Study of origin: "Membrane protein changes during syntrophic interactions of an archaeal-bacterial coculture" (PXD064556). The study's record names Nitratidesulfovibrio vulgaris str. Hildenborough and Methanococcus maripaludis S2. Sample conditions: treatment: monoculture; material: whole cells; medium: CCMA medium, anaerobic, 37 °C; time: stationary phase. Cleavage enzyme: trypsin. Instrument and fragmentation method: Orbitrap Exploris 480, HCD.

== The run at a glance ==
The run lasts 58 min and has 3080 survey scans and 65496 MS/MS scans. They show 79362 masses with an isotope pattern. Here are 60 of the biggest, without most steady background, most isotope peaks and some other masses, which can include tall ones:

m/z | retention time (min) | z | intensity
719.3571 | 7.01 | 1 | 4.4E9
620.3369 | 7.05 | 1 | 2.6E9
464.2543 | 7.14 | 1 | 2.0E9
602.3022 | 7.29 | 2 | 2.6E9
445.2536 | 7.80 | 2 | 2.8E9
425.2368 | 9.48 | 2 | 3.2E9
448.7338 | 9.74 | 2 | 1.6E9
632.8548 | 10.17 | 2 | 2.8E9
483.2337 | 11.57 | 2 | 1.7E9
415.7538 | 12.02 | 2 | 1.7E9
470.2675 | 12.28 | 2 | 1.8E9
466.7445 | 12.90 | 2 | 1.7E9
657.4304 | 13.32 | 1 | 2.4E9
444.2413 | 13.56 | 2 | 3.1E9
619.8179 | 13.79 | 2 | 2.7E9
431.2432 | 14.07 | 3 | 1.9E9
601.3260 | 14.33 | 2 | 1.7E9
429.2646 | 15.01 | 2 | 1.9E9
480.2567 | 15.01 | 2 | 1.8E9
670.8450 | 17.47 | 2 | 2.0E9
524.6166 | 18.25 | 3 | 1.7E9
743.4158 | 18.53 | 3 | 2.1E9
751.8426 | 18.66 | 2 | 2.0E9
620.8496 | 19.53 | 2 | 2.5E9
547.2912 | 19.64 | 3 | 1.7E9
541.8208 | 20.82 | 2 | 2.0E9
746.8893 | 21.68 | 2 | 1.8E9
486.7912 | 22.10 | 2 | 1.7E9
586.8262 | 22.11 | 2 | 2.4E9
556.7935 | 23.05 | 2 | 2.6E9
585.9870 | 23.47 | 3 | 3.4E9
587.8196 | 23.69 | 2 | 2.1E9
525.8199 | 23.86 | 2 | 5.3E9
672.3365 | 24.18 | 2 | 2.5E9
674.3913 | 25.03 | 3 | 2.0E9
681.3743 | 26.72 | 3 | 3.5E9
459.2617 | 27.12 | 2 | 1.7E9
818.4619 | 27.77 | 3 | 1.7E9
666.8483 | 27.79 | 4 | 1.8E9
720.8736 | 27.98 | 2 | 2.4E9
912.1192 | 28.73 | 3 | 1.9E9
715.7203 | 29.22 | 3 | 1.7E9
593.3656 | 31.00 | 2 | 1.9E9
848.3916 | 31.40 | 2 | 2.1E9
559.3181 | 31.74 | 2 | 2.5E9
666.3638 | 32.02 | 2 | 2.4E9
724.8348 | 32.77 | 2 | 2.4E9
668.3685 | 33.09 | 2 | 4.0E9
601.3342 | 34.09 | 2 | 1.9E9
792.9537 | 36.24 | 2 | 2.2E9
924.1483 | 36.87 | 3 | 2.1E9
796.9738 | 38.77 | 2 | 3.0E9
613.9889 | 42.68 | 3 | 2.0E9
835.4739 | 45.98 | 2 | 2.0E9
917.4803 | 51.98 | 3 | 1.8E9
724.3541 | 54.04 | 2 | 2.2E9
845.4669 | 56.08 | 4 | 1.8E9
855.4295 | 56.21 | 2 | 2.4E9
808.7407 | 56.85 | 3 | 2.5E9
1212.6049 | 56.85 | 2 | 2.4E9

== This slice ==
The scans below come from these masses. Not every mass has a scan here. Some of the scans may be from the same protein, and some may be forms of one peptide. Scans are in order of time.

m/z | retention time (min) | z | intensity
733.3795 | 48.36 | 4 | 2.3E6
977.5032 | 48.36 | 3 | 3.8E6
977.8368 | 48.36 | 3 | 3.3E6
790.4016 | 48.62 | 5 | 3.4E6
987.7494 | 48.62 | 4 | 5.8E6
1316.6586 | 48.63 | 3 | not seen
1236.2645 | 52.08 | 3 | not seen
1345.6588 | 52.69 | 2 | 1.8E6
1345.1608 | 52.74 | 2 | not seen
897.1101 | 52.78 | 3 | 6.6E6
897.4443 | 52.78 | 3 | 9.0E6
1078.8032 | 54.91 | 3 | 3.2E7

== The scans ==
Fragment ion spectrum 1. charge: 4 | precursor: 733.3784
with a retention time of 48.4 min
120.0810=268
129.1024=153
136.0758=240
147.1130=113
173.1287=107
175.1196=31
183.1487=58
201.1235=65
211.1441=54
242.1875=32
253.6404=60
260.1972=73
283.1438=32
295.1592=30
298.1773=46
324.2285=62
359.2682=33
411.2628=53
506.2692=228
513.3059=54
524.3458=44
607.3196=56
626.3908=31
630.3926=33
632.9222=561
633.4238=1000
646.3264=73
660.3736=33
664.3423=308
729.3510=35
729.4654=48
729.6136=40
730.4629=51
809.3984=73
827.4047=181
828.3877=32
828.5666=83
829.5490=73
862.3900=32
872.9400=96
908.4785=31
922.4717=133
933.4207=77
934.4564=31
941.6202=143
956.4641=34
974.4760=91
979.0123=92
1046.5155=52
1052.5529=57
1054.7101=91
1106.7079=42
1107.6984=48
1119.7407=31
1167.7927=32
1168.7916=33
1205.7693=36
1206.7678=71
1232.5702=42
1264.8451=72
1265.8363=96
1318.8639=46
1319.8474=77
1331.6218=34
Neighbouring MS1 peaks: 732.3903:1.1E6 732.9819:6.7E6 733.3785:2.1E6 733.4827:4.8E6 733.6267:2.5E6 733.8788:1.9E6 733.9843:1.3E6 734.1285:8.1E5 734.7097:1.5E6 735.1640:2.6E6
Leading candidate: LKEMNMDALADVLGKDVLFYGTPSFR
Reliability: very strong, 99%
Fragment assignments:
120.0810=268 (imm F)
129.1024=153 (none)
136.0758=240 (imm Y)
147.1130=113 (none)
173.1287=107 (none)
175.1196=31 (y1)
183.1487=58 (none)
201.1235=65 (none)
211.1441=54 (none)
242.1875=32 (b2)
253.6404=60 (y4(2+))
260.1972=73 (none)
283.1438=32 (none)
295.1592=30 (y5-18(2+))
298.1773=46 (none)
324.2285=62 (none)
359.2682=33 (none)
411.2628=53 (none)
506.2692=228 (y4)
513.3059=54 (none)
524.3458=44 (none)
607.3196=56 (y5)
626.3908=31 (none)
630.3926=33 (none)
632.9222=561 (none)
633.4238=1000 (none)
646.3264=73 (y6-18)
660.3736=33 (none)
664.3423=308 (y6)
729.3510=35 (b6-18)
729.4654=48 (none)
729.6136=40 (none)
730.4629=51 (none)
809.3984=73 (y7-18)
827.4047=181 (y7)
828.3877=32 (none)
828.5666=83 (none)
829.5490=73 (none)
862.3900=32 (b7)
872.9400=96 (b16(2+))
908.4785=31 (none)
922.4717=133 (b17(2+))
933.4207=77 (b8)
934.4564=31 (none)
941.6202=143 (none)
956.4641=34 (y8-18)
974.4760=91 (y8)
979.0123=92 (b18(2+))
1046.5155=52 (b9)
1052.5529=57 (b19(2+))
1054.7101=91 (none)
1106.7079=42 (none)
1107.6984=48 (none)
1119.7407=31 (none)
1167.7927=32 (none)
1168.7916=33 (none)
1205.7693=36 (none)
1206.7678=71 (none)
1232.5702=42 (b11)
1264.8451=72 (none)
1265.8363=96 (none)
1318.8639=46 (none)
1319.8474=77 (none)
1331.6218=34 (b12)
Probable co-eluting peptide: SLPLLLVVRDVLK (2+, m/z 732.98): 147.1130 -> y1; 201.1235 -> b2; 260.1972 -> y2; 298.1773 -> b3; 359.2682 -> y3; 411.2628 -> b4; 524.3458 -> b5; 630.3926 -> y5; 729.4654 -> y6; 941.6202 -> y8; 1167.7927 -> y10; 1205.7693 -> b11; 1264.8451 -> y11

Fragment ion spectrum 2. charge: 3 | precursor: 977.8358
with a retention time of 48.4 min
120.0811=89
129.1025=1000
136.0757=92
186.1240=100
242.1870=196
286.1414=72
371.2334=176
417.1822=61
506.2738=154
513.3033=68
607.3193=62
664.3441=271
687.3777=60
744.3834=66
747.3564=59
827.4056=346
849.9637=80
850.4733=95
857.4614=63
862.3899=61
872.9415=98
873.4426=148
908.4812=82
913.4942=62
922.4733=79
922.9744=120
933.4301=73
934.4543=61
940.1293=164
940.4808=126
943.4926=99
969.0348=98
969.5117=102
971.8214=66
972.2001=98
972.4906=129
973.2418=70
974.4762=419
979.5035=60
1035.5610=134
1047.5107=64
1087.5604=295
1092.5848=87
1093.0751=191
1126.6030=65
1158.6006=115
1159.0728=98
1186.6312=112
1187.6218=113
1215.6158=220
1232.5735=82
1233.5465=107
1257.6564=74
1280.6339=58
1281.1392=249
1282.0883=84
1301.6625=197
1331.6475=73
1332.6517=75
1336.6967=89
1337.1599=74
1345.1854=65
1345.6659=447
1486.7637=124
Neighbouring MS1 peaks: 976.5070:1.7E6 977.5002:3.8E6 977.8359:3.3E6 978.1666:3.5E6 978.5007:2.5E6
Leading candidate: LKEMNMDALADVLGKDVLFYGTPSFR picked at isotope +1
Reliability: very strong, 99%
Fragment assignments:
120.0811=89 (imm F)
129.1025=1000 (none)
136.0757=92 (imm Y)
186.1240=100 (none)
242.1870=196 (b2)
286.1414=72 (int. ADV)
371.2334=176 (b3)
417.1822=61 (none)
506.2738=154 (y4)
513.3033=68 (none)
607.3193=62 (y5)
664.3441=271 (y6)
687.3777=60 (none)
744.3834=66 (none)
747.3564=59 (b6)
827.4056=346 (y7)
849.9637=80 (y15(2+))
850.4733=95 (none)
857.4614=63 (none)
862.3899=61 (b7)
872.9415=98 (b16(2+))
873.4426=148 (b16(2+) iso1)
908.4812=82 (none)
913.4942=62 (none)
922.4733=79 (b17(2+))
922.9744=120 (b17(2+) iso1)
933.4301=73 (b8)
934.4543=61 (none)
940.1293=164 (none)
940.4808=126 (none)
943.4926=99 (none)
969.0348=98 (none)
969.5117=102 (none)
971.8214=66 (precursor-17(3+))
972.2001=98 (none)
972.4906=129 (none)
973.2418=70 (none)
974.4762=419 (y8)
979.5035=60 (none)
1035.5610=134 (none)
1047.5107=64 (none)
1087.5604=295 (y9)
1092.5848=87 (y20(2+))
1093.0751=191 (none)
1126.6030=65 (none)
1158.6006=115 (none)
1159.0728=98 (none)
1186.6312=112 (y10)
1187.6218=113 (none)
1215.6158=220 (none)
1232.5735=82 (b11)
1233.5465=107 (none)
1257.6564=74 (none)
1280.6339=58 (y23(2+))
1281.1392=249 (y23(2+) iso1)
1282.0883=84 (none)
1301.6625=197 (y11)
1331.6475=73 (b12)
1332.6517=75 (b12 iso1)
1336.6967=89 (none)
1337.1599=74 (none)
1345.1854=65 (none)
1345.6659=447 (none)
1486.7637=124 (y13)

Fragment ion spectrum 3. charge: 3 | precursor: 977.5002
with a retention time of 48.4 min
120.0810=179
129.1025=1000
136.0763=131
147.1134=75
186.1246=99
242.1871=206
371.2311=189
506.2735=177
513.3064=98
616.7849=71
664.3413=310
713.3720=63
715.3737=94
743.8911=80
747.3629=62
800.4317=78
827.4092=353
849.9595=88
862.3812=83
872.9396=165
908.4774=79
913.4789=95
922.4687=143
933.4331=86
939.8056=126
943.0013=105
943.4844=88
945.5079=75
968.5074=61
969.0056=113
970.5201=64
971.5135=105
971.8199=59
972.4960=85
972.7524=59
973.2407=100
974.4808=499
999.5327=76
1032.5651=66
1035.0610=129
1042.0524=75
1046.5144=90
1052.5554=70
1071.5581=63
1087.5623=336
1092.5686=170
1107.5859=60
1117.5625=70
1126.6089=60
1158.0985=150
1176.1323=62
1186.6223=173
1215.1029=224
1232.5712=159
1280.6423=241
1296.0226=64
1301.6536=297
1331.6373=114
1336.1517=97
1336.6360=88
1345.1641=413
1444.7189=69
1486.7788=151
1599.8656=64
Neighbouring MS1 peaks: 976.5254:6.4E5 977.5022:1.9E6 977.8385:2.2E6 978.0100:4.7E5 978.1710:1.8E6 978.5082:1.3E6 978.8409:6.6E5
The same neutral mass as scan 1, in a different charge state and at about the same time. Recurring here: that scan's b12, b16(2+), b17(2+), b19(2+), y4, y6, y7 and y8.
Leading candidate: LKEMNMDALADVLGKDVLFYGTPSFR
Reliability: very strong, 99%
Fragment assignments:
120.0810=179 (imm F)
129.1025=1000 (none)
136.0763=131 (imm Y)
147.1134=75 (none)
186.1246=99 (int. GK)
242.1871=206 (b2)
371.2311=189 (b3)
506.2735=177 (y4)
513.3064=98 (none)
616.7849=71 (b11(2+))
664.3413=310 (y6)
713.3720=63 (none)
715.3737=94 (y12(2+))
743.8911=80 (y13(2+))
747.3629=62 (b6)
800.4317=78 (y14(2+))
827.4092=353 (y7)
849.9595=88 (y15(2+))
862.3812=83 (b7)
872.9396=165 (b16(2+))
908.4774=79 (none)
913.4789=95 (b17-18(2+))
922.4687=143 (b17(2+))
933.4331=86 (b8)
939.8056=126 (y25(3+))
943.0013=105 (y17(2+))
943.4844=88 (none)
945.5079=75 (none)
968.5074=61 (none)
969.0056=113 (none)
970.5201=64 (none)
971.5135=105 (precursor-18(3+))
971.8199=59 (precursor-17(3+))
972.4960=85 (none)
972.7524=59 (none)
973.2407=100 (none)
974.4808=499 (y8)
999.5327=76 (y18(2+))
1032.5651=66 (none)
1035.0610=129 (y19(2+))
1042.0524=75 (none)
1046.5144=90 (b9)
1052.5554=70 (b19(2+))
1071.5581=63 (none)
1087.5623=336 (y9)
1092.5686=170 (y20(2+))
1107.5859=60 (none)
1117.5625=70 (none)
1126.6089=60 (none)
1158.0985=150 (y21(2+))
1176.1323=62 (none)
1186.6223=173 (y10)
1215.1029=224 (y22(2+))
1232.5712=159 (b11)
1280.6423=241 (y23(2+))
1296.0226=64 (none)
1301.6536=297 (y11)
1331.6373=114 (b12)
1336.1517=97 (y24-18(2+))
1336.6360=88 (y24-17(2+))
1345.1641=413 (y24(2+))
1444.7189=69 (b13)
1486.7788=151 (y13)
1599.8656=64 (y14)

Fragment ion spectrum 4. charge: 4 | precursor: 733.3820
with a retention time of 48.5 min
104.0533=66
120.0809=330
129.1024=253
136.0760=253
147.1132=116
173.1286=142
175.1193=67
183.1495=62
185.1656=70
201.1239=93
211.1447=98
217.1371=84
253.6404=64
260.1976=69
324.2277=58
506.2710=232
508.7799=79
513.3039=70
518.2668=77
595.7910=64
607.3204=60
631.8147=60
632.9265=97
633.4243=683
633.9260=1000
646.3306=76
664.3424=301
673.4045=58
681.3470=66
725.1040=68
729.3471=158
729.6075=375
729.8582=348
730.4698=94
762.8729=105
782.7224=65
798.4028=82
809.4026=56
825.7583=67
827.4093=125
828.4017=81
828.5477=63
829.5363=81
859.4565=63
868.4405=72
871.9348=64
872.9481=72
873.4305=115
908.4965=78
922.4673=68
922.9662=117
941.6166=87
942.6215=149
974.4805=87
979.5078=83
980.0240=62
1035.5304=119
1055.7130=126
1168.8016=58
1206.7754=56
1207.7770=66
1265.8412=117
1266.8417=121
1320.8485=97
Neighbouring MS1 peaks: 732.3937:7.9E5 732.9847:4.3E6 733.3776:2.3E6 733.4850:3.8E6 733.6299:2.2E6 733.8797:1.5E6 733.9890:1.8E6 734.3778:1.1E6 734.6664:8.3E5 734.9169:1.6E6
The same precursor as scan 1 and at about the same time. Recurring here: scan 1's b17(2+), y1, y4, y4(2+), y5, y6, y7 and y8.
Leading candidate: LKEMNMDALADVLGKDVLFYGTPSFR
Reliability: strong, 90%
Fragment assignments:
104.0533=66 (imm M)
120.0809=330 (imm F)
129.1024=253 (none)
136.0760=253 (imm Y)
147.1132=116 (none)
173.1286=142 (none)
175.1193=67 (y1)
183.1495=62 (none)
185.1656=70 (none)
201.1239=93 (none)
211.1447=98 (none)
217.1371=84 (none)
253.6404=64 (y4(2+))
260.1976=69 (none)
324.2277=58 (none)
506.2710=232 (y4)
508.7799=79 (none)
513.3039=70 (none)
518.2668=77 (none)
595.7910=64 (none)
607.3204=60 (y5)
631.8147=60 (none)
632.9265=97 (none)
633.4243=683 (none)
633.9260=1000 (none)
646.3306=76 (y6-18)
664.3424=301 (y6)
673.4045=58 (none)
681.3470=66 (none)
725.1040=68 (none)
729.3471=158 (b6-18)
729.6075=375 (none)
729.8582=348 (none)
730.4698=94 (none)
762.8729=105 (none)
782.7224=65 (none)
798.4028=82 (none)
809.4026=56 (y7-18)
825.7583=67 (none)
827.4093=125 (y7)
828.4017=81 (none)
828.5477=63 (none)
829.5363=81 (none)
859.4565=63 (none)
868.4405=72 (none)
871.9348=64 (none)
872.9481=72 (b16(2+))
873.4305=115 (none)
908.4965=78 (none)
922.4673=68 (b17(2+))
922.9662=117 (b17(2+) iso1)
941.6166=87 (none)
942.6215=149 (none)
974.4805=87 (y8)
979.5078=83 (none)
980.0240=62 (none)
1035.5304=119 (none)
1055.7130=126 (none)
1168.8016=58 (none)
1206.7754=56 (none)
1207.7770=66 (none)
1265.8412=117 (none)
1266.8417=121 (none)
1320.8485=97 (none)

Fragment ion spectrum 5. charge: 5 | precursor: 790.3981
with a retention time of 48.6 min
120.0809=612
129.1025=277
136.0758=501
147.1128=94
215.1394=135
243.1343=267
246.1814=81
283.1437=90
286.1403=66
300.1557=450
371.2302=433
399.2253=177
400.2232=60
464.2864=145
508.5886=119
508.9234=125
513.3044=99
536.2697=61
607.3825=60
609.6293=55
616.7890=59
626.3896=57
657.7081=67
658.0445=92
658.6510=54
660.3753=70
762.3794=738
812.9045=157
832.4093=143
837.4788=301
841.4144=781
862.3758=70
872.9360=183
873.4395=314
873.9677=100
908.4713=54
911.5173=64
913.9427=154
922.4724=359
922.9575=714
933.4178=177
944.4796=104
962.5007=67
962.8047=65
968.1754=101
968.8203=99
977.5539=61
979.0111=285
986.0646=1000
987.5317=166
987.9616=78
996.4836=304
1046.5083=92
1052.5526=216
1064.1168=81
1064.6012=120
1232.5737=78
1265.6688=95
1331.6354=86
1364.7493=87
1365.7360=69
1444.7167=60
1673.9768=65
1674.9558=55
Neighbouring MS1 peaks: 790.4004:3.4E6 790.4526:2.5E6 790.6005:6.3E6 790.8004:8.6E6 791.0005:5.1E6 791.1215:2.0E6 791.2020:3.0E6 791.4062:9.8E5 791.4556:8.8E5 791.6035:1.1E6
Relative to scan 4, the neutral mass is about 1017.46 Da heavier. Recurring here: that scan's b16(2+) and b17(2+). Shifted by that mass, divided by the ion's charge: that scan's y4(2+) to 762.3794 (y13(2+) here).
Leading candidate: LKEMNMDALADVLGKDVLFYGTPSFRNDDLDFAVK
Reliability: very strong, 99%
Fragment assignments:
120.0809=612 (imm F)
129.1025=277 (y1-18)
136.0758=501 (imm Y)
147.1128=94 (y1)
215.1394=135 (none)
243.1343=267 (none)
246.1814=81 (y2)
283.1437=90 (none)
286.1403=66 (int. ADV)
300.1557=450 (none)
371.2302=433 (b3)
399.2253=177 (none)
400.2232=60 (int. GKDV)
464.2864=145 (y4)
508.5886=119 (y13(3+))
508.9234=125 (y13(3+) iso1)
513.3044=99 (none)
536.2697=61 (none)
607.3825=60 (none)
609.6293=55 (none)
616.7890=59 (b11(2+))
626.3896=57 (none)
657.7081=67 (none)
658.0445=92 (none)
658.6510=54 (none)
660.3753=70 (none)
762.3794=738 (y13(2+))
812.9045=157 (y14(2+))
832.4093=143 (y15-18(2+))
837.4788=301 (none)
841.4144=781 (y15(2+))
862.3758=70 (b7)
872.9360=183 (b16(2+))
873.4395=314 (b16(2+) iso1)
873.9677=100 (none)
908.4713=54 (none)
911.5173=64 (none)
913.9427=154 (b17-17(2+))
922.4724=359 (b17(2+))
922.9575=714 (y16(2+))
933.4178=177 (b8)
944.4796=104 (y25(3+))
962.5007=67 (none)
962.8047=65 (none)
968.1754=101 (y26(3+))
968.8203=99 (none)
977.5539=61 (none)
979.0111=285 (b18(2+))
986.0646=1000 (none)
987.5317=166 (none)
987.9616=78 (y17-17(2+))
996.4836=304 (y17(2+))
1046.5083=92 (b9)
1052.5526=216 (b19(2+))
1064.1168=81 (none)
1064.6012=120 (none)
1232.5737=78 (b11)
1265.6688=95 (none)
1331.6354=86 (b12)
1364.7493=87 (none)
1365.7360=69 (none)
1444.7167=60 (b13)
1673.9768=65 (none)
1674.9558=55 (none)
Probable co-eluting peptide: IEGVPSLPLVVNAEFESLVKTK (3+, m/z 790.45): 243.1343 -> b2; 300.1557 -> b3; 399.2253 -> b4; 1265.6688 -> y11; 1364.7493 -> y12

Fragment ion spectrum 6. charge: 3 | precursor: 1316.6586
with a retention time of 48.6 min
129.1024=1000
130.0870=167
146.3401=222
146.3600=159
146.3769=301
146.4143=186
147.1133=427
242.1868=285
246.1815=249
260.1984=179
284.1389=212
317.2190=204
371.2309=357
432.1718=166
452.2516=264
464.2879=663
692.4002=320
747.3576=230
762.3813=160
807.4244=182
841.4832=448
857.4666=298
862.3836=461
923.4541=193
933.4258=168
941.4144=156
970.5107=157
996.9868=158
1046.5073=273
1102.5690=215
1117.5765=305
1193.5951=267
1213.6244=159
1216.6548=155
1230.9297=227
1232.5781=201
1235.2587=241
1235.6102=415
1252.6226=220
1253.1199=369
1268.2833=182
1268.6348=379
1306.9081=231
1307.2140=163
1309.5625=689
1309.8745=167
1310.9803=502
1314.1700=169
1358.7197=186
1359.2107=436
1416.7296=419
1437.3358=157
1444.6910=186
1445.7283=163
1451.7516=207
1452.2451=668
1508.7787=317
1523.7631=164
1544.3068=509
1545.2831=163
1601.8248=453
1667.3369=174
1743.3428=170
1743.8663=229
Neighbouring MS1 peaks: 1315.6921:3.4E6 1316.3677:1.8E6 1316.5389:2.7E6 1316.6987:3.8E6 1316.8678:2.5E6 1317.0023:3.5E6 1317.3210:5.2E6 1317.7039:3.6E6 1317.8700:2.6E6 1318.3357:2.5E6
Same neutral mass as scan 5, in a different charge state and at about the same time. Recurring here: that scan's b7, b8, b9, b11, y1, y2, y4 and y13(2+).
Leading candidate: LKEMNMDALADVLGKDVLFYGTPSFRNDDLDFAVK
Reliability: strong, 90%
Fragment assignments:
129.1024=1000 (y1-18)
130.0870=167 (y1-17)
146.3401=222 (none)
146.3600=159 (none)
146.3769=301 (none)
146.4143=186 (none)
147.1133=427 (y1)
242.1868=285 (b2)
246.1815=249 (y2)
260.1984=179 (none)
284.1389=212 (none)
317.2190=204 (y3)
371.2309=357 (b3)
432.1718=166 (none)
452.2516=264 (none)
464.2879=663 (y4)
692.4002=320 (y6)
747.3576=230 (b6)
762.3813=160 (y13(2+))
807.4244=182 (y7)
841.4832=448 (none)
857.4666=298 (none)
862.3836=461 (b7)
923.4541=193 (none)
933.4258=168 (b8)
941.4144=156 (none)
970.5107=157 (b18-17(2+))
996.9868=158 (none)
1046.5073=273 (b9)
1102.5690=215 (y19(2+))
1117.5765=305 (none)
1193.5951=267 (none)
1213.6244=159 (none)
1216.6548=155 (none)
1230.9297=227 (none)
1232.5781=201 (b11)
1235.2587=241 (none)
1235.6102=415 (none)
1252.6226=220 (y22(2+))
1253.1199=369 (b23-17(2+))
1268.2833=182 (none)
1268.6348=379 (none)
1306.9081=231 (none)
1307.2140=163 (none)
1309.5625=689 (none)
1309.8745=167 (none)
1310.9803=502 (precursor-17(3+))
1314.1700=169 (none)
1358.7197=186 (y24(2+))
1359.2107=436 (y24(2+) iso1)
1416.7296=419 (none)
1437.3358=157 (none)
1444.6910=186 (none)
1445.7283=163 (none)
1451.7516=207 (y26(2+))
1452.2451=668 (y26(2+) iso1)
1508.7787=317 (none)
1523.7631=164 (y13)
1544.3068=509 (none)
1545.2831=163 (none)
1601.8248=453 (none)
1667.3369=174 (none)
1743.3428=170 (none)
1743.8663=229 (none)

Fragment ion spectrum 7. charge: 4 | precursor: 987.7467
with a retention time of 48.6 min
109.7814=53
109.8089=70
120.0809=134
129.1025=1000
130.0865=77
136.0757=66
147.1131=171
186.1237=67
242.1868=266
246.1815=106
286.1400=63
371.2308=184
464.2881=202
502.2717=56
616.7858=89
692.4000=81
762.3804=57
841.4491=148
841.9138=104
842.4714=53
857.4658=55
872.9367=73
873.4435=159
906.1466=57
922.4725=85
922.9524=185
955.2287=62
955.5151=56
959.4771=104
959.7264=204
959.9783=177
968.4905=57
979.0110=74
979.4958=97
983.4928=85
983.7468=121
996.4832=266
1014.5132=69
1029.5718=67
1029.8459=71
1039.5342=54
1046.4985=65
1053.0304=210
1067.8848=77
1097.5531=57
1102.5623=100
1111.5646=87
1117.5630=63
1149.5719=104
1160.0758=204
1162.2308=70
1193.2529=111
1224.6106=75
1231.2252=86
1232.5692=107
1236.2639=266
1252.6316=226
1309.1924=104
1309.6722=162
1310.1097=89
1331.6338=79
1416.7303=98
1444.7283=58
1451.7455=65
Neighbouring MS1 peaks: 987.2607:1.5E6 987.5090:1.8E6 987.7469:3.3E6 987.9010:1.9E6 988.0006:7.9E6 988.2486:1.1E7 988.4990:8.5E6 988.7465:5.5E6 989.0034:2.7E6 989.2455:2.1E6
The same neutral mass as scan 5, in a different charge state and at about the same time. Recurring here: that scan's b17(2+), b18(2+), y1, y2, y4, y13(2+), y16(2+) and y17(2+).
Leading candidate: LKEMNMDALADVLGKDVLFYGTPSFRNDDLDFAVK
Reliability: very strong, 99%
Fragment assignments:
109.7814=53 (none)
109.8089=70 (none)
120.0809=134 (imm F)
129.1025=1000 (y1-18)
130.0865=77 (y1-17)
136.0757=66 (imm Y)
147.1131=171 (y1)
186.1237=67 (int. GK)
242.1868=266 (b2)
246.1815=106 (y2)
286.1400=63 (int. ADV)
371.2308=184 (b3)
464.2881=202 (y4)
502.2717=56 (b4)
616.7858=89 (b11(2+))
692.4000=81 (y6)
762.3804=57 (y13(2+))
841.4491=148 (none)
841.9138=104 (none)
842.4714=53 (none)
857.4658=55 (none)
872.9367=73 (b16(2+))
873.4435=159 (none)
906.1466=57 (y24(3+))
922.4725=85 (b17(2+))
922.9524=185 (y16(2+))
955.2287=62 (none)
955.5151=56 (none)
959.4771=104 (y34(4+))
959.7264=204 (y34(4+) iso1)
959.9783=177 (y34(4+) iso2)
968.4905=57 (none)
979.0110=74 (b18(2+))
979.4958=97 (none)
983.4928=85 (precursor-17(4+))
983.7468=121 (precursor-17(4+) iso1)
996.4832=266 (y17(2+))
1014.5132=69 (none)
1029.5718=67 (none)
1029.8459=71 (none)
1039.5342=54 (none)
1046.4985=65 (b9)
1053.0304=210 (y18(2+))
1067.8848=77 (y29(3+))
1097.5531=57 (none)
1102.5623=100 (y19(2+))
1111.5646=87 (y30(3+))
1117.5630=63 (none)
1149.5719=104 (y31(3+))
1160.0758=204 (y20(2+))
1162.2308=70 (b31(3+))
1193.2529=111 (y32(3+))
1224.6106=75 (none)
1231.2252=86 (none)
1232.5692=107 (b11)
1236.2639=266 (y33(3+))
1252.6316=226 (y22(2+))
1309.1924=104 (y23(2+))
1309.6722=162 (none)
1310.1097=89 (none)
1331.6338=79 (b12)
1416.7303=98 (a13)
1444.7283=58 (b13)
1451.7455=65 (y26(2+))

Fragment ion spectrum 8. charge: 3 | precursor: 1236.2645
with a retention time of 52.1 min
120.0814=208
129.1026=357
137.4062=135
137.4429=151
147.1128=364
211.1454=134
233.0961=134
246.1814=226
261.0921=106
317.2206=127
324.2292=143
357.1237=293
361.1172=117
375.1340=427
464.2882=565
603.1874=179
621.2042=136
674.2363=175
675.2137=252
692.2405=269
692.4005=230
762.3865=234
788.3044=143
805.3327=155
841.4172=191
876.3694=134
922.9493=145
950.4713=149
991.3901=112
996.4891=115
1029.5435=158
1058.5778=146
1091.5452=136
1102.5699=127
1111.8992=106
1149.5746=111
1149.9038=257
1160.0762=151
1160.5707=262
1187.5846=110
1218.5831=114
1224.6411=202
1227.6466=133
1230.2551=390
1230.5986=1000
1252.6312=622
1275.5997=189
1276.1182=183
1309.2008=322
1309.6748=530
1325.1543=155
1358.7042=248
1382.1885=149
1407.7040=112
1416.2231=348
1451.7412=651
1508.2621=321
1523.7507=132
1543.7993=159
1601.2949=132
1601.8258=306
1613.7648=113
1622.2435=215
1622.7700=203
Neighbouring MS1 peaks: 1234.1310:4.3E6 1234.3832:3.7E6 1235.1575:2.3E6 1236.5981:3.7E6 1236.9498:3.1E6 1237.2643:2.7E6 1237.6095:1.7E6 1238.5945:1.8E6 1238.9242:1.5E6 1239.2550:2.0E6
Against scan 6, this peptide measures about 241.18 Da lighter. Recurring here: scan 6's y4, y6, y13, y13(2+), y19(2+), y22(2+), y24(2+) and y26(2+). Shifted by that mass: scan 6's b7 to 621.2042 (b5 here), b8 to 692.2405 (b6 here), b9 to 805.3327 (b7 here), b11 to 991.3901 (b9 here).
Leading candidate: EMNMDALADVLGKDVLFYGTPSFRNDDLDFAVK
Reliability: very strong, 99%
Fragment assignments:
120.0814=208 (imm F)
129.1026=357 (y1-18)
137.4062=135 (none)
137.4429=151 (none)
147.1128=364 (y1)
211.1454=134 (none)
233.0961=134 (a2)
246.1814=226 (y2)
261.0921=106 (b2)
317.2206=127 (y3)
324.2292=143 (none)
357.1237=293 (b3-18)
361.1172=117 (int. NMD)
375.1340=427 (b3)
464.2882=565 (y4)
603.1874=179 (b5-18)
621.2042=136 (b5)
674.2363=175 (b6-18)
675.2137=252 (b6-17)
692.2405=269 (b6)
692.4005=230 (y6)
762.3865=234 (y13(2+))
788.3044=143 (b7-17)
805.3327=155 (b7)
841.4172=191 (y15(2+))
876.3694=134 (b8)
922.9493=145 (y16(2+))
950.4713=149 (none)
991.3901=112 (b9)
996.4891=115 (y17(2+))
1029.5435=158 (none)
1058.5778=146 (none)
1091.5452=136 (none)
1102.5699=127 (y19(2+))
1111.8992=106 (none)
1149.5746=111 (y31(3+))
1149.9038=257 (y31(3+) iso1)
1160.0762=151 (y20(2+))
1160.5707=262 (y20(2+) iso1)
1187.5846=110 (none)
1218.5831=114 (none)
1224.6411=202 (none)
1227.6466=133 (none)
1230.2551=390 (precursor-18(3+))
1230.5986=1000 (precursor-17(3+))
1252.6312=622 (y22(2+))
1275.5997=189 (none)
1276.1182=183 (none)
1309.2008=322 (none)
1309.6748=530 (none)
1325.1543=155 (none)
1358.7042=248 (y24(2+))
1382.1885=149 (none)
1407.7040=112 (y25-17(2+))
1416.2231=348 (y25(2+))
1451.7412=651 (y26(2+))
1508.2621=321 (y27(2+))
1523.7507=132 (y13)
1543.7993=159 (y28(2+))
1601.2949=132 (y29(2+))
1601.8258=306 (none)
1613.7648=113 (b29-17(2+))
1622.2435=215 (b29(2+))
1622.7700=203 (none)

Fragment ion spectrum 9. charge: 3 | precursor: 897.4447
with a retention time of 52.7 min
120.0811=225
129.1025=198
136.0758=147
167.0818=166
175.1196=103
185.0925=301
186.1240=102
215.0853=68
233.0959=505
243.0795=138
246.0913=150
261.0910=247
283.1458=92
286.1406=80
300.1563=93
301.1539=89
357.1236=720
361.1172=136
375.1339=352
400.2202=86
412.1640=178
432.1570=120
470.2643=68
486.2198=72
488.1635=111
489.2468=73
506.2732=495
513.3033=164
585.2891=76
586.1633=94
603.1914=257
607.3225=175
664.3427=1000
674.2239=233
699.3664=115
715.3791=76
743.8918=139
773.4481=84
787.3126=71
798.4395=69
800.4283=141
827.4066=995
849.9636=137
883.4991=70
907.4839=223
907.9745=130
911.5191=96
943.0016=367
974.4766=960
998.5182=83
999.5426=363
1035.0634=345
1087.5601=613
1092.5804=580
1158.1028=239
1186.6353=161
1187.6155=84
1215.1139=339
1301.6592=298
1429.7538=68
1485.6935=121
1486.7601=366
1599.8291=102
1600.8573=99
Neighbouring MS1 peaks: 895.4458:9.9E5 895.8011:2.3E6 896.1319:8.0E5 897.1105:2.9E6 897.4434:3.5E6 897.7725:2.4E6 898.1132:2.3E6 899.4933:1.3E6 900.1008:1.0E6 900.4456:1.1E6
Leading candidate: EMNMDALADVLGKDVLFYGTPSFR picked at isotope +1
Reliability: very strong, 99%
Fragment assignments:
120.0811=225 (imm F)
129.1025=198 (none)
136.0758=147 (imm Y)
167.0818=166 (int. PS-18)
175.1196=103 (y1)
185.0925=301 (int. PS)
186.1240=102 (int. GK)
215.0853=68 (none)
233.0959=505 (a2)
243.0795=138 (b2-18)
246.0913=150 (int. MN)
261.0910=247 (b2)
283.1458=92 (none)
286.1406=80 (int. ADV)
300.1563=93 (int. DAL)
301.1539=89 (int. GKD)
357.1236=720 (b3-18)
361.1172=136 (int. NMD)
375.1339=352 (b3)
400.2202=86 (int. GKDV)
412.1640=178 (none)
432.1570=120 (int. NMDA)
470.2643=68 (none)
486.2198=72 (none)
488.1635=111 (b4-18)
489.2468=73 (y4-17)
506.2732=495 (y4)
513.3033=164 (none)
585.2891=76 (none)
586.1633=94 (none)
603.1914=257 (b5-18)
607.3225=175 (y5)
664.3427=1000 (y6)
674.2239=233 (b6-18)
699.3664=115 (none)
715.3791=76 (y12(2+))
743.8918=139 (y13(2+))
773.4481=84 (none)
787.3126=71 (b7-18)
798.4395=69 (none)
800.4283=141 (y14(2+))
827.4066=995 (y7)
849.9636=137 (y15(2+))
883.4991=70 (none)
907.4839=223 (y16(2+))
907.9745=130 (none)
911.5191=96 (none)
943.0016=367 (y17(2+))
974.4766=960 (y8)
998.5182=83 (none)
999.5426=363 (y18(2+))
1035.0634=345 (y19(2+))
1087.5601=613 (y9)
1092.5804=580 (y20(2+))
1158.1028=239 (y21(2+))
1186.6353=161 (y10)
1187.6155=84 (none)
1215.1139=339 (y22(2+))
1301.6592=298 (y11)
1429.7538=68 (y12)
1485.6935=121 (none)
1486.7601=366 (y13)
1599.8291=102 (none)
1600.8573=99 (none)

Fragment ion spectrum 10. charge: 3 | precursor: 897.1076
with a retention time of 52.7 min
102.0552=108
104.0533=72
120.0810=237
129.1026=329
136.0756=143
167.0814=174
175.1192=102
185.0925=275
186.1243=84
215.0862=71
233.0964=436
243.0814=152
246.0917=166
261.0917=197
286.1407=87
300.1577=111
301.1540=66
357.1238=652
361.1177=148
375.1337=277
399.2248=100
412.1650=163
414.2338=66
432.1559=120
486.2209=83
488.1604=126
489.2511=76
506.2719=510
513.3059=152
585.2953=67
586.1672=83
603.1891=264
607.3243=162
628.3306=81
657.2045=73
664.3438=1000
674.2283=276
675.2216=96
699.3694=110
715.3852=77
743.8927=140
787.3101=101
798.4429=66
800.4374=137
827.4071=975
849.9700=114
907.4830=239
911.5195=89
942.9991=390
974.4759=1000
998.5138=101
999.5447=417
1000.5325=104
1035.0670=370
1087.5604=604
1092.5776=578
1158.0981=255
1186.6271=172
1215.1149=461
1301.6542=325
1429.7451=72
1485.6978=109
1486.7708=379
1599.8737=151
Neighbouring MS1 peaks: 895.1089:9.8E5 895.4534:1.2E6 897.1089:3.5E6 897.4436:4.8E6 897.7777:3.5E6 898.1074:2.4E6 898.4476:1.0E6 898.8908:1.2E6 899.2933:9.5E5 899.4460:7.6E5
Against scan 3, this peptide measures about 241.18 Da lighter. Shared peaks include that scan's y14(2+), y15(2+), y17(2+), y18(2+), y19(2+), y20(2+), y21(2+) and y22(2+).
Leading candidate: EMNMDALADVLGKDVLFYGTPSFR
Reliability: very strong, 99%
Fragment assignments:
102.0552=108 (a1)
104.0533=72 (imm M)
120.0810=237 (imm F)
129.1026=329 (none)
136.0756=143 (imm Y)
167.0814=174 (int. PS-18)
175.1192=102 (y1)
185.0925=275 (int. PS)
186.1243=84 (int. GK)
215.0862=71 (none)
233.0964=436 (a2)
243.0814=152 (b2-18)
246.0917=166 (int. MN)
261.0917=197 (b2)
286.1407=87 (int. ADV)
300.1577=111 (int. DAL)
301.1540=66 (int. GKD)
357.1238=652 (b3-18)
361.1177=148 (int. NMD)
375.1337=277 (b3)
399.2248=100 (int. LADV)
412.1650=163 (none)
414.2338=66 (int. LGKD)
432.1559=120 (int. NMDA)
486.2209=83 (none)
488.1604=126 (b4-18)
489.2511=76 (y4-17)
506.2719=510 (y4)
513.3059=152 (none)
585.2953=67 (y10-17(2+))
586.1672=83 (none)
603.1891=264 (b5-18)
607.3243=162 (y5)
628.3306=81 (none)
657.2045=73 (none)
664.3438=1000 (y6)
674.2283=276 (b6-18)
675.2216=96 (b6-17)
699.3694=110 (none)
715.3852=77 (y12(2+))
743.8927=140 (y13(2+))
787.3101=101 (b7-18)
798.4429=66 (none)
800.4374=137 (y14(2+))
827.4071=975 (y7)
849.9700=114 (y15(2+))
907.4830=239 (y16(2+))
911.5195=89 (none)
942.9991=390 (y17(2+))
974.4759=1000 (y8)
998.5138=101 (none)
999.5447=417 (y18(2+))
1000.5325=104 (none)
1035.0670=370 (y19(2+))
1087.5604=604 (y9)
1092.5776=578 (y20(2+))
1158.0981=255 (y21(2+))
1186.6271=172 (y10)
1215.1149=461 (y22(2+))
1301.6542=325 (y11)
1429.7451=72 (y12)
1485.6978=109 (b14-18)
1486.7708=379 (y13)
1599.8737=151 (y14)

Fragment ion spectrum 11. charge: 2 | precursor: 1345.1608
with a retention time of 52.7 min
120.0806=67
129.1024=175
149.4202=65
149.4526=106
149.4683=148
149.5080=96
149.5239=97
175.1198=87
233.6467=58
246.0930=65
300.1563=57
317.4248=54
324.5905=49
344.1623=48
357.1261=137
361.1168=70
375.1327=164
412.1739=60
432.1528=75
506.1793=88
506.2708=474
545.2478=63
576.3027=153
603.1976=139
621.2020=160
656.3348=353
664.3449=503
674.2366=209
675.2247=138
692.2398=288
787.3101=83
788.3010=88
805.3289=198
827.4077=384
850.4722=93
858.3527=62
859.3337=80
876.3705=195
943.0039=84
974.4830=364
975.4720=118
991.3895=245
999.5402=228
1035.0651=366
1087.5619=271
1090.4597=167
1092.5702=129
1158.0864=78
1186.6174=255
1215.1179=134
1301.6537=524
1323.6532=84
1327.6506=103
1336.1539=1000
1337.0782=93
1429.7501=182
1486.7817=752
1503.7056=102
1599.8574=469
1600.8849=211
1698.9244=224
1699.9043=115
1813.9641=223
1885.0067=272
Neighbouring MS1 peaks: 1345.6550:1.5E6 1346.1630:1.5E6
Same neutral mass as scan 10, at another charge and at about the same time. Recurring here: that scan's y13, y14, y17(2+), y18(2+), y19(2+), y20(2+), y21(2+) and y22(2+).
Leading candidate: EMNMDALADVLGKDVLFYGTPSFR
Reliability: very strong, 99%
Fragment assignments:
120.0806=67 (imm F)
129.1024=175 (none)
149.4202=65 (none)
149.4526=106 (none)
149.4683=148 (none)
149.5080=96 (none)
149.5239=97 (none)
175.1198=87 (y1)
233.6467=58 (none)
246.0930=65 (int. MN)
300.1563=57 (int. DAL)
317.4248=54 (none)
324.5905=49 (none)
344.1623=48 (none)
357.1261=137 (b3-18)
361.1168=70 (int. NMD)
375.1327=164 (b3)
412.1739=60 (none)
432.1528=75 (none)
506.1793=88 (b4)
506.2708=474 (y4)
545.2478=63 (none)
576.3027=153 (none)
603.1976=139 (b5-18)
621.2020=160 (b5)
656.3348=353 (none)
664.3449=503 (y6)
674.2366=209 (b6-18)
675.2247=138 (b6-17)
692.2398=288 (b6)
787.3101=83 (b7-18)
788.3010=88 (b7-17)
805.3289=198 (b7)
827.4077=384 (y7)
850.4722=93 (none)
858.3527=62 (b8-18)
859.3337=80 (b8-17)
876.3705=195 (b8)
943.0039=84 (y17(2+))
974.4830=364 (y8)
975.4720=118 (none)
991.3895=245 (b9)
999.5402=228 (y18(2+))
1035.0651=366 (y19(2+))
1087.5619=271 (y9)
1090.4597=167 (b10)
1092.5702=129 (y20(2+))
1158.0864=78 (y21(2+))
1186.6174=255 (y10)
1215.1179=134 (y22(2+))
1301.6537=524 (y11)
1323.6532=84 (none)
1327.6506=103 (none)
1336.1539=1000 (precursor-18(2+))
1337.0782=93 (none)
1429.7501=182 (y12)
1486.7817=752 (y13)
1503.7056=102 (b14)
1599.8574=469 (y14)
1600.8849=211 (none)
1698.9244=224 (y15)
1699.9043=115 (none)
1813.9641=223 (y16)
1885.0067=272 (y17)

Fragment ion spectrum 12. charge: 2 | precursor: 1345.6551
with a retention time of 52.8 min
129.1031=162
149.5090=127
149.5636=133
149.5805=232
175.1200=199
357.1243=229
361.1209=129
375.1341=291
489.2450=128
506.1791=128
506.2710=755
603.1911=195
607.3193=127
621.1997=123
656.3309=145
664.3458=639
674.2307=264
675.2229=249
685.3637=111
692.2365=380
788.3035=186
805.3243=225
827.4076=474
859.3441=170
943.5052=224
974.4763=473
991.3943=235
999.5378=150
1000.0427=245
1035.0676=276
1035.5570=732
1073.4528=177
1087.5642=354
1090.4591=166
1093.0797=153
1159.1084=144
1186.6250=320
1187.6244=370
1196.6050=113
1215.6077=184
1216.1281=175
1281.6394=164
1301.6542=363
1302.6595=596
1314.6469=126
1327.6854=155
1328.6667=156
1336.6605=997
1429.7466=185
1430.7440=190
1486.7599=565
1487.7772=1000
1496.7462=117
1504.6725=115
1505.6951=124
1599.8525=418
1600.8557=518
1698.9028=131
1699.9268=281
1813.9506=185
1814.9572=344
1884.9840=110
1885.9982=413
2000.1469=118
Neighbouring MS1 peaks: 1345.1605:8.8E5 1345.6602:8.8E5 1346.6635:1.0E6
Leading candidate: EMNMDALADVLGKDVLFYGTPSFR picked at isotope +1
Reliability: very strong, 99%
Fragment assignments:
129.1031=162 (none)
149.5090=127 (none)
149.5636=133 (none)
149.5805=232 (none)
175.1200=199 (y1)
357.1243=229 (b3-18)
361.1209=129 (int. NMD)
375.1341=291 (b3)
489.2450=128 (y4-17)
506.1791=128 (b4)
506.2710=755 (y4)
603.1911=195 (b5-18)
607.3193=127 (y5)
621.1997=123 (b5)
656.3309=145 (none)
664.3458=639 (y6)
674.2307=264 (b6-18)
675.2229=249 (b6-17)
685.3637=111 (none)
692.2365=380 (b6)
788.3035=186 (b7-17)
805.3243=225 (b7)
827.4076=474 (y7)
859.3441=170 (b8-17)
943.5052=224 (none)
974.4763=473 (y8)
991.3943=235 (b9)
999.5378=150 (y18(2+))
1000.0427=245 (y18(2+) iso1)
1035.0676=276 (y19(2+))
1035.5570=732 (none)
1073.4528=177 (none)
1087.5642=354 (y9)
1090.4591=166 (b10)
1093.0797=153 (none)
1159.1084=144 (none)
1186.6250=320 (y10)
1187.6244=370 (y10 iso1)
1196.6050=113 (none)
1215.6077=184 (none)
1216.1281=175 (none)
1281.6394=164 (none)
1301.6542=363 (y11)
1302.6595=596 (y11 iso1)
1314.6469=126 (none)
1327.6854=155 (none)
1328.6667=156 (none)
1336.6605=997 (precursor-17(2+))
1429.7466=185 (y12)
1430.7440=190 (y12 iso1)
1486.7599=565 (y13)
1487.7772=1000 (none)
1496.7462=117 (none)
1504.6725=115 (none)
1505.6951=124 (none)
1599.8525=418 (y14)
1600.8557=518 (y14 iso1)
1698.9028=131 (y15)
1699.9268=281 (none)
1813.9506=185 (y16)
1814.9572=344 (y16 iso1)
1884.9840=110 (y17)
1885.9982=413 (y17 iso1)
2000.1469=118 (none)

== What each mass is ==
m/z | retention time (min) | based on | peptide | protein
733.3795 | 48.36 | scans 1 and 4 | LKEMNMDALADVLGKDVLFYGTPSFR | rpa
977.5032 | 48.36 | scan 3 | LKEMNMDALADVLGKDVLFYGTPSFR | rpa
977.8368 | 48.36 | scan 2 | LKEMNMDALADVLGKDVLFYGTPSFR picked at isotope +1 | rpa
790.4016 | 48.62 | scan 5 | LKEMNMDALADVLGKDVLFYGTPSFRNDDLDFAVK | rpa
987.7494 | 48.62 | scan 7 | LKEMNMDALADVLGKDVLFYGTPSFRNDDLDFAVK | rpa
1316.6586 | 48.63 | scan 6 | LKEMNMDALADVLGKDVLFYGTPSFRNDDLDFAVK | rpa
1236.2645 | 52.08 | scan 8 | EMNMDALADVLGKDVLFYGTPSFRNDDLDFAVK | rpa
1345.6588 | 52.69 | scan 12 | EMNMDALADVLGKDVLFYGTPSFR picked at isotope +1 | rpa
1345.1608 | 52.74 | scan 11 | EMNMDALADVLGKDVLFYGTPSFR | rpa
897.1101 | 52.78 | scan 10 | EMNMDALADVLGKDVLFYGTPSFR | rpa
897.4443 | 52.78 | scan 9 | EMNMDALADVLGKDVLFYGTPSFR picked at isotope +1 | rpa
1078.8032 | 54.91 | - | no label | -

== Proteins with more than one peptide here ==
- Scans 1, 2, 3, 4, 5, 6, 7, 8, 9, 10, 11 and 12: 4 peptides of Replication protein A (rpa, Q6LYF9). These scans cover residues 591-625 of its 642 residues.